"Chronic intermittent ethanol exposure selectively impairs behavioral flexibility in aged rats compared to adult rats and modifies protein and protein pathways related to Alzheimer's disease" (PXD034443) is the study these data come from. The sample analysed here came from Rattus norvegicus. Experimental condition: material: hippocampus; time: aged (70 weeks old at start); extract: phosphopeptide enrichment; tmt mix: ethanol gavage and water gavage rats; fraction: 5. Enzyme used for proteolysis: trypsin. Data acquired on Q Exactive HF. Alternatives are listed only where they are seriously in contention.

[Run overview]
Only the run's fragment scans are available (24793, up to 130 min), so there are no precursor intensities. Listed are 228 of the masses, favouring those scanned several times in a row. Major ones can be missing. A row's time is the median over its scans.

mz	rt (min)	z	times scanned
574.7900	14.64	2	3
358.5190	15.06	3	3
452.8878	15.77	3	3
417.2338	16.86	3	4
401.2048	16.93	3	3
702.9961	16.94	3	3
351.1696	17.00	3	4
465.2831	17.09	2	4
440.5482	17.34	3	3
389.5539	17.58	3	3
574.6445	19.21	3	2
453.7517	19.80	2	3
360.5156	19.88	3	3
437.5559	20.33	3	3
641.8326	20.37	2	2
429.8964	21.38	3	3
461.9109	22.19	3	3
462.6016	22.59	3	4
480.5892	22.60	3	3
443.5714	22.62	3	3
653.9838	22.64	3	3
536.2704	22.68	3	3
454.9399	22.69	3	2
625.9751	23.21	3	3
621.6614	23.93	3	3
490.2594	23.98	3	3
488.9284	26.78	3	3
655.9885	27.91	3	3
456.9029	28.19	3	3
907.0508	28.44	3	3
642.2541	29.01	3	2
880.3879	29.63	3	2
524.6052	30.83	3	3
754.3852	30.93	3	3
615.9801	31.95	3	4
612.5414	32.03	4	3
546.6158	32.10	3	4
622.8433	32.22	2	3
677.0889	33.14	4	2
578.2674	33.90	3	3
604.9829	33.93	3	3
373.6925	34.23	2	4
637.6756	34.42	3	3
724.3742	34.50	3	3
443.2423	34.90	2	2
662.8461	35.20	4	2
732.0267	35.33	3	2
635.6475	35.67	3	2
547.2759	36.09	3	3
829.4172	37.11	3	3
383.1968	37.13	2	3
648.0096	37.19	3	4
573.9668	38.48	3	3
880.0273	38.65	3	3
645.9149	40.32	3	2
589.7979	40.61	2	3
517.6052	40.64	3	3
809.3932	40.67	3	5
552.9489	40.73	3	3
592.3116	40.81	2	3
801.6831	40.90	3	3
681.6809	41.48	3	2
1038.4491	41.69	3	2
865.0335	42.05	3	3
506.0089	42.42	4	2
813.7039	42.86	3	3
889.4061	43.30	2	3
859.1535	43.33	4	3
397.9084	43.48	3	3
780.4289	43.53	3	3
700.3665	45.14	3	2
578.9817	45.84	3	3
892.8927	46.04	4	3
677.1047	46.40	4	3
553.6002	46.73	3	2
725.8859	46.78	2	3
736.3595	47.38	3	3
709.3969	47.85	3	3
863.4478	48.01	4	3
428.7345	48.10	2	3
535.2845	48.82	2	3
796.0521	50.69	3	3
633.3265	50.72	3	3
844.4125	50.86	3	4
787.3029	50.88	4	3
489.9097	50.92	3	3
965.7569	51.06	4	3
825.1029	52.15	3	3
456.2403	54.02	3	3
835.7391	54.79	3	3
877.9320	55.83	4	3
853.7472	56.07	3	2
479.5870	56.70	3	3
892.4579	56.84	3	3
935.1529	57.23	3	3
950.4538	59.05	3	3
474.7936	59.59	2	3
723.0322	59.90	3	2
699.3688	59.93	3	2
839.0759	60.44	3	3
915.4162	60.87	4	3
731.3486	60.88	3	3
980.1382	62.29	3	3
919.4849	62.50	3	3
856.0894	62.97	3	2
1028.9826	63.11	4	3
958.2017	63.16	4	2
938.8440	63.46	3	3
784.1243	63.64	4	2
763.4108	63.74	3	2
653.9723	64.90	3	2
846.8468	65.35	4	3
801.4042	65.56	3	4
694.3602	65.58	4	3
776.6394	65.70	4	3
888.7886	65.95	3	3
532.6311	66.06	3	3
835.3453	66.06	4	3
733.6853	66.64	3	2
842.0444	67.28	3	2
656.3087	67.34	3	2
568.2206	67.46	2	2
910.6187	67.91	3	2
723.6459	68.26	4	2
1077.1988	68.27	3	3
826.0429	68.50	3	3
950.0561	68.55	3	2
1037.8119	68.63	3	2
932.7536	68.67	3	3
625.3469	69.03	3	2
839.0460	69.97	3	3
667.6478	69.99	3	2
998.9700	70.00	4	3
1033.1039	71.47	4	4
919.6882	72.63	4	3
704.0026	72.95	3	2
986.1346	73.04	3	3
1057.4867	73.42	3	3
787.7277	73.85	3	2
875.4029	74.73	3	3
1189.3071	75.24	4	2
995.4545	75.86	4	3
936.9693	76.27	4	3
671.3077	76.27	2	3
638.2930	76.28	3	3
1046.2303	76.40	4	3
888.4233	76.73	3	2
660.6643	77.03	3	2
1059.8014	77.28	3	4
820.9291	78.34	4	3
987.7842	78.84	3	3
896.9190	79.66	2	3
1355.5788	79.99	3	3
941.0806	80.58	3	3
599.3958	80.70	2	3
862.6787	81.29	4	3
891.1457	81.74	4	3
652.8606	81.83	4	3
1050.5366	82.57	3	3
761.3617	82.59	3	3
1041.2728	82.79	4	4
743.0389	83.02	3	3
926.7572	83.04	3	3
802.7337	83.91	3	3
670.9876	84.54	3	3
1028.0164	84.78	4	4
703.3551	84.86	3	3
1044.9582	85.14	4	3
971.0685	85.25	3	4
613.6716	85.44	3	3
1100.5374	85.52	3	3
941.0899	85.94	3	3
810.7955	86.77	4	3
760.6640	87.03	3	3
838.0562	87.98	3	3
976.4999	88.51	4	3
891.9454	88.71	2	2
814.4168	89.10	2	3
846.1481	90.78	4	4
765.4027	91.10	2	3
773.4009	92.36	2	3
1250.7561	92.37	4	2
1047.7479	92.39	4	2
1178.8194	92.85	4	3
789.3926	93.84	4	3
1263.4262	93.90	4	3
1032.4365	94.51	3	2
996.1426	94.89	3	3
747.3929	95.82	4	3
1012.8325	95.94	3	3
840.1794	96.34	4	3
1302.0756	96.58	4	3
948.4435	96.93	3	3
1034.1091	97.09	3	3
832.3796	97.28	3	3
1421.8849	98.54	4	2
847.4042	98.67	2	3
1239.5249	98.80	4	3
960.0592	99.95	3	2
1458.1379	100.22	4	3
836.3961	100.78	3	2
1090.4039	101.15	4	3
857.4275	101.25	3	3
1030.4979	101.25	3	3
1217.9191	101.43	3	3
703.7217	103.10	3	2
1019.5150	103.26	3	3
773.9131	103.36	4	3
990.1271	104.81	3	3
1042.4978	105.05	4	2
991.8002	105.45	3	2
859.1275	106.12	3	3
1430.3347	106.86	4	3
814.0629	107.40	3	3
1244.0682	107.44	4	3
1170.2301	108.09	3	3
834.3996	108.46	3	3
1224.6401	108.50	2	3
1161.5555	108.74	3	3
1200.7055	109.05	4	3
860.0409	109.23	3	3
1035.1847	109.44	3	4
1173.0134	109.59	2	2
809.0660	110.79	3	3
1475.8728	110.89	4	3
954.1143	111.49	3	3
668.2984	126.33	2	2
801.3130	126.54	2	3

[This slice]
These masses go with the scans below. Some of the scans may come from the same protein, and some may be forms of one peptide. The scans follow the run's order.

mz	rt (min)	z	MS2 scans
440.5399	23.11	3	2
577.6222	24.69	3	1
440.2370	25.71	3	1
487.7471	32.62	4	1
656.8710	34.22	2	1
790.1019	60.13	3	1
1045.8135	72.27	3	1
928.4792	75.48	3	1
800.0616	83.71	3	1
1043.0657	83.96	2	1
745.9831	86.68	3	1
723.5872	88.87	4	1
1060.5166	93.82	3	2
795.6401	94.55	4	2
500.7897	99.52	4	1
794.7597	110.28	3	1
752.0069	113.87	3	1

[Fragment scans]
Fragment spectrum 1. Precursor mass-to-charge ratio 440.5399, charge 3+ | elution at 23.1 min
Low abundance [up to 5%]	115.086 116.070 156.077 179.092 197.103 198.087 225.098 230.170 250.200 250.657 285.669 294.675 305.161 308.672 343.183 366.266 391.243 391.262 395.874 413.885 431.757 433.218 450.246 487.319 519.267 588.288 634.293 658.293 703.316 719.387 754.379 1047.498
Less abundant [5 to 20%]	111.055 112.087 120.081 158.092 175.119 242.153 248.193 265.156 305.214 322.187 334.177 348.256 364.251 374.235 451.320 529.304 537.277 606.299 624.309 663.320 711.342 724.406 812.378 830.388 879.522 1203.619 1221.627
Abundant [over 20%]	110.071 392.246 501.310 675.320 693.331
Sequences that fit:
1) (+304.21)-SHSS(+79.97)SQFR (85%)
2) (+304.21)-SHS(+79.97)SSQFR (15%)
The peaks do not settle the modification site.
What each peak is (top candidate):
immonium H 110.071
immonium R-NH3 112.087
immonium F 120.081
y1-NH3 158.092
y1 175.119
internal HS-CO 197.103
internal HS 225.098
b2^2+ 265.156
y2-NH3 305.161
whole tag 305.214
b3^2+ 308.672
y2 322.187
b4-H3PO4^2+ 343.183
a1 364.251
b1 392.246
y3-NH3 433.218
y3 450.246
a2 501.310
y4-H2O 519.267
b2 529.304
y4 537.277
y5-H3PO4 606.299
y6-H3PO4 693.331
y7-H3PO4 830.388

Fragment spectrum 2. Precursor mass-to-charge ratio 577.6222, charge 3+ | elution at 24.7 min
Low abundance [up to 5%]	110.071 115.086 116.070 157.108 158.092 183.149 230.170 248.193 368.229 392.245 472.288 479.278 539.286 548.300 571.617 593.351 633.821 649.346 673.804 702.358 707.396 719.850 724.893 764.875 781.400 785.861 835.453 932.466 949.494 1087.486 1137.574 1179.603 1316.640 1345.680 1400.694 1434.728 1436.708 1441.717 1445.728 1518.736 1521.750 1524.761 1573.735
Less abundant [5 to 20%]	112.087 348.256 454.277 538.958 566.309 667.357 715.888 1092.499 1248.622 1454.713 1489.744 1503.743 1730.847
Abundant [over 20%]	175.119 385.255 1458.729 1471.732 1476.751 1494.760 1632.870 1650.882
Sequences that fit:
1) (+304.21)-SSSTNQNRS(+79.97)PLR (99%)
What each peak is:
immonium R-NH3 112.087
y1-H2O 157.108
y1-NH3 158.092
y1 175.119
y3-NH3 368.229
y3 385.255
b1 392.245
y4-H3PO4 454.277
b2 479.278
b3-H2O 548.300
b3 566.309
precursor-H2O^3+ 571.617
b4-H2O 649.346
b4 667.357
b9^2+ 673.804
b5 781.400
b8 1179.603
b9-H3PO4 1248.622
b10-H3PO4 1345.680
precursor 1730.847

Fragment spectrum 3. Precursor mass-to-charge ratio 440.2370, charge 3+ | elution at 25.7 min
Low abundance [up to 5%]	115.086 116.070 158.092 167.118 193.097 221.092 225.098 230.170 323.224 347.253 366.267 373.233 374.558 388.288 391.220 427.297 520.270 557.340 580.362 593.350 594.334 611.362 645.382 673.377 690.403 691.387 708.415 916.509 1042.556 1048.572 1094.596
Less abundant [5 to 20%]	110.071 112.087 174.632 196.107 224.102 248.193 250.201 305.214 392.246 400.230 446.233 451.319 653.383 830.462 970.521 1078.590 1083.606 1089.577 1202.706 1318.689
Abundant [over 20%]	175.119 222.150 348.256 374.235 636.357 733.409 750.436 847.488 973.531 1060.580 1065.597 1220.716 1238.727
Sequences that fit:
1) (+304.21)-S(+79.97)PPPRPQR (99%)
What each peak is:
immonium R-NH3 112.087
y1-NH3 158.092
y1 175.119
whole tag 305.214
y3 400.230
y5-NH3 636.357
y5 653.383
internal PPPRPQ 673.377
y6-NH3 733.409
y6 750.436
y7-NH3 830.462
y7 847.488
precursor 1318.689

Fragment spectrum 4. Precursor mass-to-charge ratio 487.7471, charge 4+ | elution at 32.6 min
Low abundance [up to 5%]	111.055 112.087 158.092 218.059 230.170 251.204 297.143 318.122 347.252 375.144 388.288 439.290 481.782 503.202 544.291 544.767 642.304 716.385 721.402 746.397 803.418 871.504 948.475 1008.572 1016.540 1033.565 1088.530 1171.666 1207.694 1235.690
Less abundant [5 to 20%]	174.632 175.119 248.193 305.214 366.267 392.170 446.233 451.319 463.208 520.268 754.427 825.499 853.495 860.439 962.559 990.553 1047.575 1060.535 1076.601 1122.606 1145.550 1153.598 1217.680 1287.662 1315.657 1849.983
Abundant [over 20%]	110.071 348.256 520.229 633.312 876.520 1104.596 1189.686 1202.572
Sequences that fit:
1) (+304.21)-RSHS(+79.97)VHGGLLGAGC(+57.02)R (70%)
2) (+304.21)-RS(+79.97)HSVHGGLLGAGC(+57.02)R (25%)
The peaks do not settle the modification site.
What each peak is (top candidate):
immonium H 110.071
immonium R-NH3 112.087
y1-NH3 158.092
y1 175.119
internal GC(+57.02) 218.059
whole tag 305.214
y2-NH3 318.122
y3-NH3 375.144
y3 392.170
y4 463.208
y5-NH3 503.202
y5 520.229
b6^2+ 544.767
y6 633.312
y7 746.397
b4-H3PO4 754.427
y8 803.418
b5-H3PO4 853.495
y9 860.439
b6-H3PO4 990.553
b7-H3PO4 1047.575
a6 1060.535
b6 1088.530
b8-H3PO4 1104.596
b7 1145.550
b8 1202.572
b9-H3PO4 1217.680
a9 1287.662
b9 1315.657

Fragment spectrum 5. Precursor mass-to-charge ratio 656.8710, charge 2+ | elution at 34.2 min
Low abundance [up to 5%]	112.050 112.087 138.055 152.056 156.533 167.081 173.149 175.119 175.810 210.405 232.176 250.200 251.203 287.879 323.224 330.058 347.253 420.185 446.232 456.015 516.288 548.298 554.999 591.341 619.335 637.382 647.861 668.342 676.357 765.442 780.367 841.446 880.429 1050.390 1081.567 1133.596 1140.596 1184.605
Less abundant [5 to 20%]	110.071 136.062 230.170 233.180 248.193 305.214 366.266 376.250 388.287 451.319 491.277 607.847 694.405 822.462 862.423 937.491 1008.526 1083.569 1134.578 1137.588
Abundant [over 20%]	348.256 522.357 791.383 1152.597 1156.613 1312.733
Sequences that fit:
1) (+304.21)-ADGAGDAK(+304.21) (99%)
What each peak is:
whole tag 305.214
a1 348.256
b1 376.250
y1 451.319
b2 491.277
y2 522.357
b3 548.298
a4 591.341
b4 619.335
y3 637.382
precursor-H2O^2+ 647.861
b5 676.357
y4 694.405
y5 765.442
b6 791.383
y6 822.462
b7 862.423
y7 937.491
precursor 1312.733

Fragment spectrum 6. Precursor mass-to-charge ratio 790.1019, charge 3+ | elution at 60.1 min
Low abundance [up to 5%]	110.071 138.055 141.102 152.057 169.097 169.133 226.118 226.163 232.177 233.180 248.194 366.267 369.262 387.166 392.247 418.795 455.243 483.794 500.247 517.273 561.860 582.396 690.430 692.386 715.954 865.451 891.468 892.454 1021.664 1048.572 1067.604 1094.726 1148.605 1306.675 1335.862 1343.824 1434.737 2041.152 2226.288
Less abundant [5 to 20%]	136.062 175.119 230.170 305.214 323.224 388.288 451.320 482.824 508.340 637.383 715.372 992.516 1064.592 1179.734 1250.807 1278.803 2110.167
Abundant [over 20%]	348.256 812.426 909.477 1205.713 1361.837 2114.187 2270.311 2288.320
Sequences that fit:
1) (+304.21)-K(+304.21)VQGTGVT(+79.97)PPPTPSGTR (99%)
What each peak is:
y1 175.119
whole tag 305.214
b1^2+ 369.262
b2^2+ 418.795
y9^2+ 455.243
b3^2+ 482.824
y5-NH3 500.247
y5 517.273
b5^2+ 561.860
y7 715.372
y8 812.426
y9-H2O 891.468
y9-NH3 892.454
y9 909.477
y10-H3PO4 992.516
b4 1021.664
y12-H3PO4 1148.605
b6 1179.734
a7 1250.807
b7 1278.803
y14-H3PO4 1306.675
b8-H3PO4 1361.837
y15-H3PO4 1434.737

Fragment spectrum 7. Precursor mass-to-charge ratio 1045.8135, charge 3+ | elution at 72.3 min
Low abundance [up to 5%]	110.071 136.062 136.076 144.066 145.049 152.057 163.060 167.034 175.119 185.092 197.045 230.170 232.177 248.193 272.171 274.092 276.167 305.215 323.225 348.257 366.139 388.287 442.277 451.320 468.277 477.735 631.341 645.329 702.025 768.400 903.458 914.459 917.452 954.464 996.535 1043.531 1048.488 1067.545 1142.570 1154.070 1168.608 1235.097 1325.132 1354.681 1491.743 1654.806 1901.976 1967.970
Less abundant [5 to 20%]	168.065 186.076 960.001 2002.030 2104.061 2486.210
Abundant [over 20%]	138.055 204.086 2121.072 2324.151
Sequences that fit:
1) (+304.21)-YYHGELSYLN(+1216.42)VTR (90%)
What each peak is:
immonium H 110.071
immonium Y 136.076
oxonium HexNAc fragment 138.055
oxonium HexNAc fragment 144.066
oxonium HexNAc-2H2O 168.065
y1 175.119
oxonium HexNAc-H2O 186.076
oxonium HexNAc 204.086
y2 276.167
whole tag 305.215
oxonium HexHexNAc 366.139
b1 468.277
b5^2+ 477.735
b2 631.341
b3 768.400
b5 954.464
Y0^2+ 960.001
b6 1067.545
Y4^2+ 1325.132

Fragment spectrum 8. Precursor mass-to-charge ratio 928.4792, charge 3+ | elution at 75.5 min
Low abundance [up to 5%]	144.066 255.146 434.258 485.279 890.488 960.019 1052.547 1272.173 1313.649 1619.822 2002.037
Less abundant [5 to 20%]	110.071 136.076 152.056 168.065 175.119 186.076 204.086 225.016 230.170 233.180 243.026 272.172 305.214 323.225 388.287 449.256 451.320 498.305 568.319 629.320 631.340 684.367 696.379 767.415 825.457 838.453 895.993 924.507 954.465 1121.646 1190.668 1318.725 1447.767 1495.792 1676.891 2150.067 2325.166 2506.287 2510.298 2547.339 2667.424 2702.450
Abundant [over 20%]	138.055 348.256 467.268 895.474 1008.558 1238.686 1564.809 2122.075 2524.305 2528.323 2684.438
Sequences that fit:
1) (+304.21)-EK(+304.21)EAGDEQS(+79.97)LLGAAQGPAAPR (99%)
What each peak is:
y1 175.119
y2-NH3 255.146
y2 272.172
whole tag 305.214
b1 434.258
b3^2+ 498.305
y6 568.319
b7^2+ 684.367
y7 696.379
y8 767.415
y9 838.453
y10 895.474
b11-H3PO4^2+ 895.993
b12-H3PO4^2+ 924.507
b13-H3PO4^2+ 960.019
y11 1008.558
y12 1121.646
y13-H3PO4 1190.668
b6 1238.686
y14-H3PO4 1318.725
y15-H3PO4 1447.767
b8 1495.792
b9-H3PO4 1564.809
y17-H3PO4 1619.822

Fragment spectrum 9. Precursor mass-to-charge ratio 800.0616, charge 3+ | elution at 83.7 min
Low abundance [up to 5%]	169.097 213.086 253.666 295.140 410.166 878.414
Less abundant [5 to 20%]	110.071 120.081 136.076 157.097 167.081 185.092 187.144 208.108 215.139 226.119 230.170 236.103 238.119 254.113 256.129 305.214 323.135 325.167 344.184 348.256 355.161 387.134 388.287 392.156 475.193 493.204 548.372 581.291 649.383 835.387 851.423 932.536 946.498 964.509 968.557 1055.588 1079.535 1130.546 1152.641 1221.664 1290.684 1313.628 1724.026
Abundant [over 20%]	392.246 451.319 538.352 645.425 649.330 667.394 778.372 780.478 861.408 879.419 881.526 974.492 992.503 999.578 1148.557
Sequences that fit:
1) (+304.21)-SPC(+57.02)ETISS(+79.97)PSSTLESK(+304.21) (99%)
What each peak is:
internal PS-CO 157.097
internal PS-H2O 167.081
internal PS 185.092
internal TI-CO 187.144
internal TI 215.139
whole tag 305.214
internal PC(+57.02)E 387.134
b1 392.246
y1 451.319
y2 538.352
b3 649.330
y3-H2O 649.383
y3 667.394
b4 778.372
y4 780.478
a5 851.423
b5-H2O 861.408
b5 879.419
y5 881.526
a6 964.509
y6 968.557
b6-H2O 974.492
b6 992.503
y7 1055.588
b7 1079.535
b8-H3PO4 1148.557
y8 1152.641
y9-H3PO4 1221.664

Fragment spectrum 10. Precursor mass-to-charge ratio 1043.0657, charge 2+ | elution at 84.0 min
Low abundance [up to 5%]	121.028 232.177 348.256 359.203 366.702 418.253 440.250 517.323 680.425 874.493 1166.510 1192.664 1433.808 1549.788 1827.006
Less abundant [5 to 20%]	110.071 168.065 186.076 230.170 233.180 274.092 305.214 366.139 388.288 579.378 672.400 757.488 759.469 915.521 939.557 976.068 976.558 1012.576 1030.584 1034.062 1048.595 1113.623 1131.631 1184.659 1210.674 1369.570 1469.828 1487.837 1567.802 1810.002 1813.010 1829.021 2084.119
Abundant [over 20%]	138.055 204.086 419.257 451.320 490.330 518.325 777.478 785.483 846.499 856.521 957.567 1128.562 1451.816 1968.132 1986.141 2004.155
Sequences that fit:
1) (+304.21)-NVPGLATPSS(+79.97)PTQK(+304.21) (95%)
What each peak is:
whole tag 305.214
b1 419.257
internal PGLAT 440.250
y1 451.320
a2 490.330
b2 518.325
y2 579.378
b4 672.400
y3 680.425
a5 757.488
y4-H2O 759.469
y4 777.478
b5 785.483
y5-H3PO4 846.499
b6 856.521
b7-H2O 939.557
b7 957.567
y7-H3PO4 1030.584
precursor-H2O^2+ 1034.062
y7 1128.562
y8-H3PO4 1131.631
b10-H3PO4 1210.674
y12-H3PO4 1469.828
y12-H2O 1549.788
y12 1567.802

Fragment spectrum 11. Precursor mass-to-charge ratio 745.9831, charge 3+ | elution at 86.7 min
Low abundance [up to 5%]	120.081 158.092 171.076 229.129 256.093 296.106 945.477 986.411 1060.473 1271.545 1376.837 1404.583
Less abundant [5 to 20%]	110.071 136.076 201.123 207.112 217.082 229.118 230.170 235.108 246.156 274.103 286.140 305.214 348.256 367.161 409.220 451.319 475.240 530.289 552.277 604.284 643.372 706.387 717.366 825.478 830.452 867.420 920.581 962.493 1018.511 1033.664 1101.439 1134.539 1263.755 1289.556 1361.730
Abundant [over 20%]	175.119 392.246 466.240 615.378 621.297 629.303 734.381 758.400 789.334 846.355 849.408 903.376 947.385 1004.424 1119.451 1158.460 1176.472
Sequences that fit:
1) (+304.21)-SC(+57.02)S(+79.97)LDLGDTGGC(+57.02)YGYAR (99%)
What each peak is:
immonium Y 136.076
y1-NH3 158.092
y1 175.119
internal LD-CO 201.123
internal YA-CO 207.112
internal DT 217.082
internal LD 229.118
y2-NH3 229.129
internal YA 235.108
y2 246.156
internal GDT-H2O 256.093
internal GDT 274.103
internal DLG 286.140
whole tag 305.214
b1 392.246
y3 409.220
y4 466.240
b2 552.277
b3-H3PO4 621.297
y5 629.303
b4-H3PO4 734.381
y6 789.334
y7 846.355
b5-H3PO4 849.408
y8 903.376
b5 947.385
b6-H3PO4 962.493
y9-H2O 986.411
y9 1004.424
b6 1060.473
y10-H2O 1101.439
y10 1119.451
b8-H3PO4 1134.539
y11-H2O 1158.460
y11 1176.472
y12-H2O 1271.545
y12 1289.556
y13 1404.583

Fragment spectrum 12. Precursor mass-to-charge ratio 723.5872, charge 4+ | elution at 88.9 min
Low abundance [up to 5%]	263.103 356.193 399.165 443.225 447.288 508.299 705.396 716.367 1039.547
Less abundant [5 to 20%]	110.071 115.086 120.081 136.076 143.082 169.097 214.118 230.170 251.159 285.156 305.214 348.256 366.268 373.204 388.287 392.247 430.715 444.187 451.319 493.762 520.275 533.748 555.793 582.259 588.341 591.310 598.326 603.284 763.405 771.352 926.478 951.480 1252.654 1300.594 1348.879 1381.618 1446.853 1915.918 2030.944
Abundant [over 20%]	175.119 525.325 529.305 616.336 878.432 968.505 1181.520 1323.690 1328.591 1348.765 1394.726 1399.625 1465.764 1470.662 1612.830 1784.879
Sequences that fit:
1) (+304.21)-SHSFDMGDFAAAAAAAPGGYS(+79.97)PPRR (99%)
What each peak is:
immonium H 110.071
internal AA-CO 115.086
immonium F 120.081
immonium Y 136.076
internal AA 143.082
internal AP 169.097
y1 175.119
internal AAA 214.118
internal FD 263.103
internal AAAA 285.156
whole tag 305.214
b4-H2O^2+ 373.204
b1 392.247
b5-H2O^2+ 430.715
y4-NH3 508.299
y10-H3PO4^2+ 520.275
y4 525.325
b2 529.305
b7^2+ 533.748
y11-H3PO4^2+ 555.793
b8-H2O^2+ 582.259
a3 588.341
y12-H3PO4^2+ 591.310
b3-H2O 598.326
b3 616.336
b4 763.405
b12^2+ 771.352
b5 878.432
y9-H3PO4 968.505
y10-H3PO4 1039.547
b8 1181.520
y13-H3PO4 1252.654
a9 1300.594
y14-H3PO4 1323.690
b9 1328.591
b10-H2O 1381.618
y15-H3PO4 1394.726
b10 1399.625
y16-H3PO4 1465.764
b11 1470.662
y17-H3PO4 1612.830
y19-H3PO4 1784.879
y20-H3PO4 1915.918
y21-H3PO4 2030.944

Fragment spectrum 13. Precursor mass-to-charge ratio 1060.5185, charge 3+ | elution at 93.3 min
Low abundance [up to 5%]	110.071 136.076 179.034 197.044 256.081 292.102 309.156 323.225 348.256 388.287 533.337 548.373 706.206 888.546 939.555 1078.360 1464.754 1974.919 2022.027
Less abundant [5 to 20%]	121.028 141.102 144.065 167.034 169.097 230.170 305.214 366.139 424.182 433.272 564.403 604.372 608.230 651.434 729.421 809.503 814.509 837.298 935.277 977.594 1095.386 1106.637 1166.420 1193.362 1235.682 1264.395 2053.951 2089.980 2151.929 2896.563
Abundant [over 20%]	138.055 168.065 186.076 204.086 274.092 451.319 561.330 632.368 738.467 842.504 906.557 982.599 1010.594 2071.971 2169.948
Sequences that fit:
1) (+304.21)-QQAPLPAPPNDS(+79.97)DNDEEAPASSLK(+304.21) (99%)
What each peak is:
internal AP-CO 141.102
internal AP 169.097
whole tag 305.214
internal PPN 309.156
internal PPND 424.182
b1 433.272
y1 451.319
a2 533.337
b2 561.330
y2 564.403
a3 604.372
b3 632.368
y3 651.434
internal PPNDS(+79.97)D 706.206
b4 729.421
y4 738.467
y5 809.503
a5 814.509
b5 842.504
y6-H2O 888.546
y6 906.557
b6 939.555
y7 977.594
a7 982.599
b7 1010.594
y8 1106.637
y9 1235.682
y11 1464.754
y16-H3PO4 1974.919
y17-H3PO4 2071.971
y17-H2O 2151.929
y17 2169.948

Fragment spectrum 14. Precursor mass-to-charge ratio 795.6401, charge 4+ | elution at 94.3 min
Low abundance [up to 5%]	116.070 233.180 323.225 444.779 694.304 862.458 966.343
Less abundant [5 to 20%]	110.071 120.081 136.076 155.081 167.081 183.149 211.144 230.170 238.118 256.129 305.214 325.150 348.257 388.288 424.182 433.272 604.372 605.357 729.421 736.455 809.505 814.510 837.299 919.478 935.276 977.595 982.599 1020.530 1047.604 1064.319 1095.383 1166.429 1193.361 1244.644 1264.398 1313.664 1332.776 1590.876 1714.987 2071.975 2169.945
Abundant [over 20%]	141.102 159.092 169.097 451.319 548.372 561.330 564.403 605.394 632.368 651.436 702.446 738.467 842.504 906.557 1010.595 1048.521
The same neutral mass as scan 13, in a different charge state. Recurring here: that scan's y1, y2, y3, y4, y5, y6, y7 and y17.
Sequences that fit:
1) (+304.21)-QQAPLPAPPNDS(+79.97)DNDEEAPASSLK(+304.21) (99%)
What each peak is:
internal AP-CO 141.102
internal AP 169.097
internal PL-CO 183.149
internal PL 211.144
internal PAS-H2O 238.118
internal PAS 256.129
whole tag 305.214
internal PPND 424.182
b1 433.272
y6-H2O^2+ 444.779
y1 451.319
b2 561.330
y2 564.403
a3 604.372
b3 632.368
y3 651.436
b4 729.421
y4 738.467
y5 809.505
a5 814.510
b5 842.504
y6 906.557
y7 977.595
a7 982.599
b7 1010.595
y17-H3PO4 2071.975
y17 2169.945

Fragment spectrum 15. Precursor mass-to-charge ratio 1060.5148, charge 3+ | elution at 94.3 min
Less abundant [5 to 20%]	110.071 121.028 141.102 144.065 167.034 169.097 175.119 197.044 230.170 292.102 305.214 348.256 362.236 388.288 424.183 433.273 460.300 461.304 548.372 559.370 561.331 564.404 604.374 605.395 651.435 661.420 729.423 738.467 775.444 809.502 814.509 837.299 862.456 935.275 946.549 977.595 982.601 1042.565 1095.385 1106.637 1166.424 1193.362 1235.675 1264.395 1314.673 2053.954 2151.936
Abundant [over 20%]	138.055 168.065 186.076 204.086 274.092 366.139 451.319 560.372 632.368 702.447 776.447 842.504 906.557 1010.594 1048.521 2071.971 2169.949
Same neutral mass as scan 14, in a different charge state and at about the same time. Shared peaks include that scan's y1, y2, y3, y4, y5, y6, y7 and y17.
Sequences that fit:
1) (+304.21)-QQAPLPAPPNDS(+79.97)DNDEEAPASSLK(+304.21) (99%)
What each peak is:
internal AP-CO 141.102
internal AP 169.097
whole tag 305.214
internal PPND 424.183
b1 433.273
y1 451.319
b2 561.331
y2 564.404
a3 604.374
b3 632.368
y3 651.435
b4 729.423
y4 738.467
y5 809.502
a5 814.509
b5 842.504
y6 906.557
y7 977.595
a7 982.601
b7 1010.594
y8 1106.637
y9 1235.675
y17-H3PO4 2071.971
y17-H2O 2151.936
y17 2169.949

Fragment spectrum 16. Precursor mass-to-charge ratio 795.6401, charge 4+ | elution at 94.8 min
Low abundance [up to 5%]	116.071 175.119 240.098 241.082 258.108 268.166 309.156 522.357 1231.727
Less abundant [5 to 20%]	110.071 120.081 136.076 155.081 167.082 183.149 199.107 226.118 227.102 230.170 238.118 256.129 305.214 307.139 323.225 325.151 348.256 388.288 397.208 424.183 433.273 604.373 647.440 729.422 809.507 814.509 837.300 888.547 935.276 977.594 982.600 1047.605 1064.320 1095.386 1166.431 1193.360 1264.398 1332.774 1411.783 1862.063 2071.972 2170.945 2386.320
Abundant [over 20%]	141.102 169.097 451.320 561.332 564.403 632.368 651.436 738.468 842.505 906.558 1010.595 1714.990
Same precursor as scan 14 and at about the same time. The peaks in common include that scan's b7, y1, y2, y3, y4, y5, y6 and y7.
Sequences that fit:
1) (+304.21)-QQAPLPAPPNDS(+79.97)DNDEEAPASSLK(+304.21) (99%)
What each peak is:
internal AP-CO 141.102
internal AP 169.097
internal PAS-H2O 238.118
internal PAS 256.129
whole tag 305.214
internal PPN 309.156
internal PPND 424.183
b1 433.273
y1 451.320
b2 561.332
y2 564.403
a3 604.373
b3 632.368
y3 651.436
b4 729.422
y4 738.468
y5 809.507
a5 814.509
b5 842.505
y6-H2O 888.547
y6 906.558
y7 977.594
a7 982.600
b7 1010.595
y17-H3PO4 2071.972

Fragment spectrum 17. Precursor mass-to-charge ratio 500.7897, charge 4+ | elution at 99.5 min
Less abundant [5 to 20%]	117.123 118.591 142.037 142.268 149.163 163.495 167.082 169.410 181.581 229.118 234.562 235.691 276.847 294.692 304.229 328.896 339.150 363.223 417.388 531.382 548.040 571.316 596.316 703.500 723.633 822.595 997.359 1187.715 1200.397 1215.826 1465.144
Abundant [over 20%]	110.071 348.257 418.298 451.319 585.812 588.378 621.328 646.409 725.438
Sequences that fit:
1) (+304.21)-LLDIAC(+57.02)WVHHK(+304.21) (99%)
What each peak is:
immonium H 110.071
internal LD 229.118
y2^2+ 294.692
y3^2+ 363.223
b1 418.298
y1 451.319
b2 531.382
y6^2+ 585.812
y2 588.378
y7^2+ 621.328
b3 646.409
y3 725.438

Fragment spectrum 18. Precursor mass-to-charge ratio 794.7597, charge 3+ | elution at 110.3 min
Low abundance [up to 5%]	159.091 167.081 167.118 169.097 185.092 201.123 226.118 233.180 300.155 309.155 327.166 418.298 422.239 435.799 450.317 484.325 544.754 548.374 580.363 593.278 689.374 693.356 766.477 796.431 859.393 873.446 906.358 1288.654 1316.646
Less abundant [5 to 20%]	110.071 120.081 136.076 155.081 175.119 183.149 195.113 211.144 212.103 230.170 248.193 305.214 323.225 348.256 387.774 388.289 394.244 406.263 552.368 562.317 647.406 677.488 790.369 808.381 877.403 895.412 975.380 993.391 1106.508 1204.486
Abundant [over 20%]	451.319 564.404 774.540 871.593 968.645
Sequences that fit:
1) (+304.21)-TSS(+79.97)MDSPGGPLPPPLLK(+304.21) (55%)
2) (+304.21)-TS(+79.97)SMDSPGGPLPPPLLK(+304.21) (40%)
The peaks do not settle the modification site.
What each peak is (top candidate):
internal PG 155.081
internal SP-H2O 167.081
internal PP-CO 167.118
internal PL-CO 183.149
internal SP 185.092
internal PP 195.113
internal PL 211.144
internal PGG 212.103
whole tag 305.214
internal PGGP 309.155
y4^2+ 387.774
b1 406.263
internal PGGPL 422.239
y1 451.319
b3-H3PO4 562.317
y2 564.404
y3 677.488
b4-H3PO4 693.356
y4 774.540
b5-H3PO4 808.381
y5 871.593
b6-H3PO4 895.412
b5 906.358
y6 968.645
b6-H2O 975.380
b6 993.391
b9-H3PO4 1106.508
b9 1204.486
b11-H3PO4 1316.646

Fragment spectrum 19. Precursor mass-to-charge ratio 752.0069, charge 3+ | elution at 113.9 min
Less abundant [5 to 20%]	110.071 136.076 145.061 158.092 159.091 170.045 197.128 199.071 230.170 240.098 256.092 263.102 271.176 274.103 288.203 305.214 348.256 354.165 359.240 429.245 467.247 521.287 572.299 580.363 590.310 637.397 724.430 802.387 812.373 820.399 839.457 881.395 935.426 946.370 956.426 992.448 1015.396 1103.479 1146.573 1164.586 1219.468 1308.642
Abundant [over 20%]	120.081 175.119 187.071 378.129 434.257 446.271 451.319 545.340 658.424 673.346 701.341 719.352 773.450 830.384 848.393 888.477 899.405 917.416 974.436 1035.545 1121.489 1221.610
Sequences that fit:
1) (+304.21)-ESS(+79.97)EESGEFDDLVSALR (95%)
2) (+304.21)-ES(+79.97)SEESGEFDDLVSALR (5%)
The peaks do not settle the modification site.
What each peak is (top candidate):
immonium F 120.081
internal SG 145.061
y1-NH3 158.092
y1 175.119
internal GE 187.071
internal ESG-H2O 256.092
internal FD 263.102
y2-NH3 271.176
internal ESG 274.103
y2 288.203
whole tag 305.214
y3 359.240
internal FDD 378.129
y4-NH3 429.245
b1 434.257
y4 446.271
b2 521.287
y5 545.340
b3-H3PO4 590.310
y6 658.424
y13^2+ 719.352
y7 773.450
b5-H3PO4 848.393
y8 888.477
b6-H3PO4 935.426
b5 946.370
b7-H3PO4 992.448
b6-H2O 1015.396
y9 1035.545
b8-H3PO4 1121.489
y10-H2O 1146.573
y10 1164.586
b8 1219.468
y11 1221.610
y12 1308.642

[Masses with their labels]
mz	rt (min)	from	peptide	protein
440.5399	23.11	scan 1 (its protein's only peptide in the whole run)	(+304.21)-SHSS(+79.97)SQFR (site uncertain)	Ppp2r5b (rests on one peptide)
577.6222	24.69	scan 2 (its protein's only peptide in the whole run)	(+304.21)-SSSTNQNRS(+79.97)PLR	Lrp12 (rests on one peptide)
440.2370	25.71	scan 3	(+304.21)-S(+79.97)PPPRPQR	Lrfn4
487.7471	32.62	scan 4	(+304.21)-RSHS(+79.97)VHGGLLGAGC(+57.02)R (site uncertain)	Lrfn4
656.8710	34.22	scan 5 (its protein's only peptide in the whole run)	(+304.21)-ADGAGDAK(+304.21)	Hmgn2 (rests on one peptide)
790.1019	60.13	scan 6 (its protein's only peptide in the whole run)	(+304.21)-K(+304.21)VQGTGVT(+79.97)PPPTPSGTR	Pdxdc1 (rests on one peptide)
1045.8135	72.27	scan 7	(+304.21)-YYHGELSYLN(+1216.42)VTR	Ctsd
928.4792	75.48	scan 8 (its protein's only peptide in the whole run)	(+304.21)-EK(+304.21)EAGDEQS(+79.97)LLGAAQGPAAPR	Asic4 (rests on one peptide)
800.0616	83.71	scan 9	(+304.21)-SPC(+57.02)ETISS(+79.97)PSSTLESK(+304.21)	Tanc1
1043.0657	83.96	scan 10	(+304.21)-NVPGLATPSS(+79.97)PTQK(+304.21)	Ppp6r2
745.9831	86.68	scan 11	(+304.21)-SC(+57.02)S(+79.97)LDLGDTGGC(+57.02)YGYAR	Lrfn4
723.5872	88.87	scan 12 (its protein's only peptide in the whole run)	(+304.21)-SHSFDMGDFAAAAAAAPGGYS(+79.97)PPRR	Lrfn2 (rests on one peptide)
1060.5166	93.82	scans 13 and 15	(+304.21)-QQAPLPAPPNDS(+79.97)DNDEEAPASSLK(+304.21)	Tanc1
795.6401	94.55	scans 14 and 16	(+304.21)-QQAPLPAPPNDS(+79.97)DNDEEAPASSLK(+304.21)	Tanc1
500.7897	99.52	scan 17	(+304.21)-LLDIAC(+57.02)WVHHK(+304.21)	Ctsd
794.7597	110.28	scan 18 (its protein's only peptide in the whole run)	(+304.21)-TSS(+79.97)MDSPGGPLPPPLLK(+304.21) (site uncertain)	Apbb3 (rests on one peptide)
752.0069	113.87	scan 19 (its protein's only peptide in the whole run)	(+304.21)-ESS(+79.97)EESGEFDDLVSALR (site uncertain)	Daam1 (rests on one peptide)

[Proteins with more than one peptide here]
- Scans 3, 4 and 11: 3 peptides of Leucine-rich repeat and fibronectin type-III domain-containing protein 4 (Lrfn4, D4ABX8). These scans cover residues 575-599 and 608-622 of its 636 residues.
- Scans 7 and 17: 2 peptides of Cathepsin D (Ctsd, P24268). These scans cover residues 112-122 and 249-261 of its 407 residues.
- Scans 9, 13, 14, 15 and 16: 2 peptides of Protein TANC1 (Tanc1, Q6F6B3). These scans cover residues 204-219 and 1418-1441 of its 1849 residues.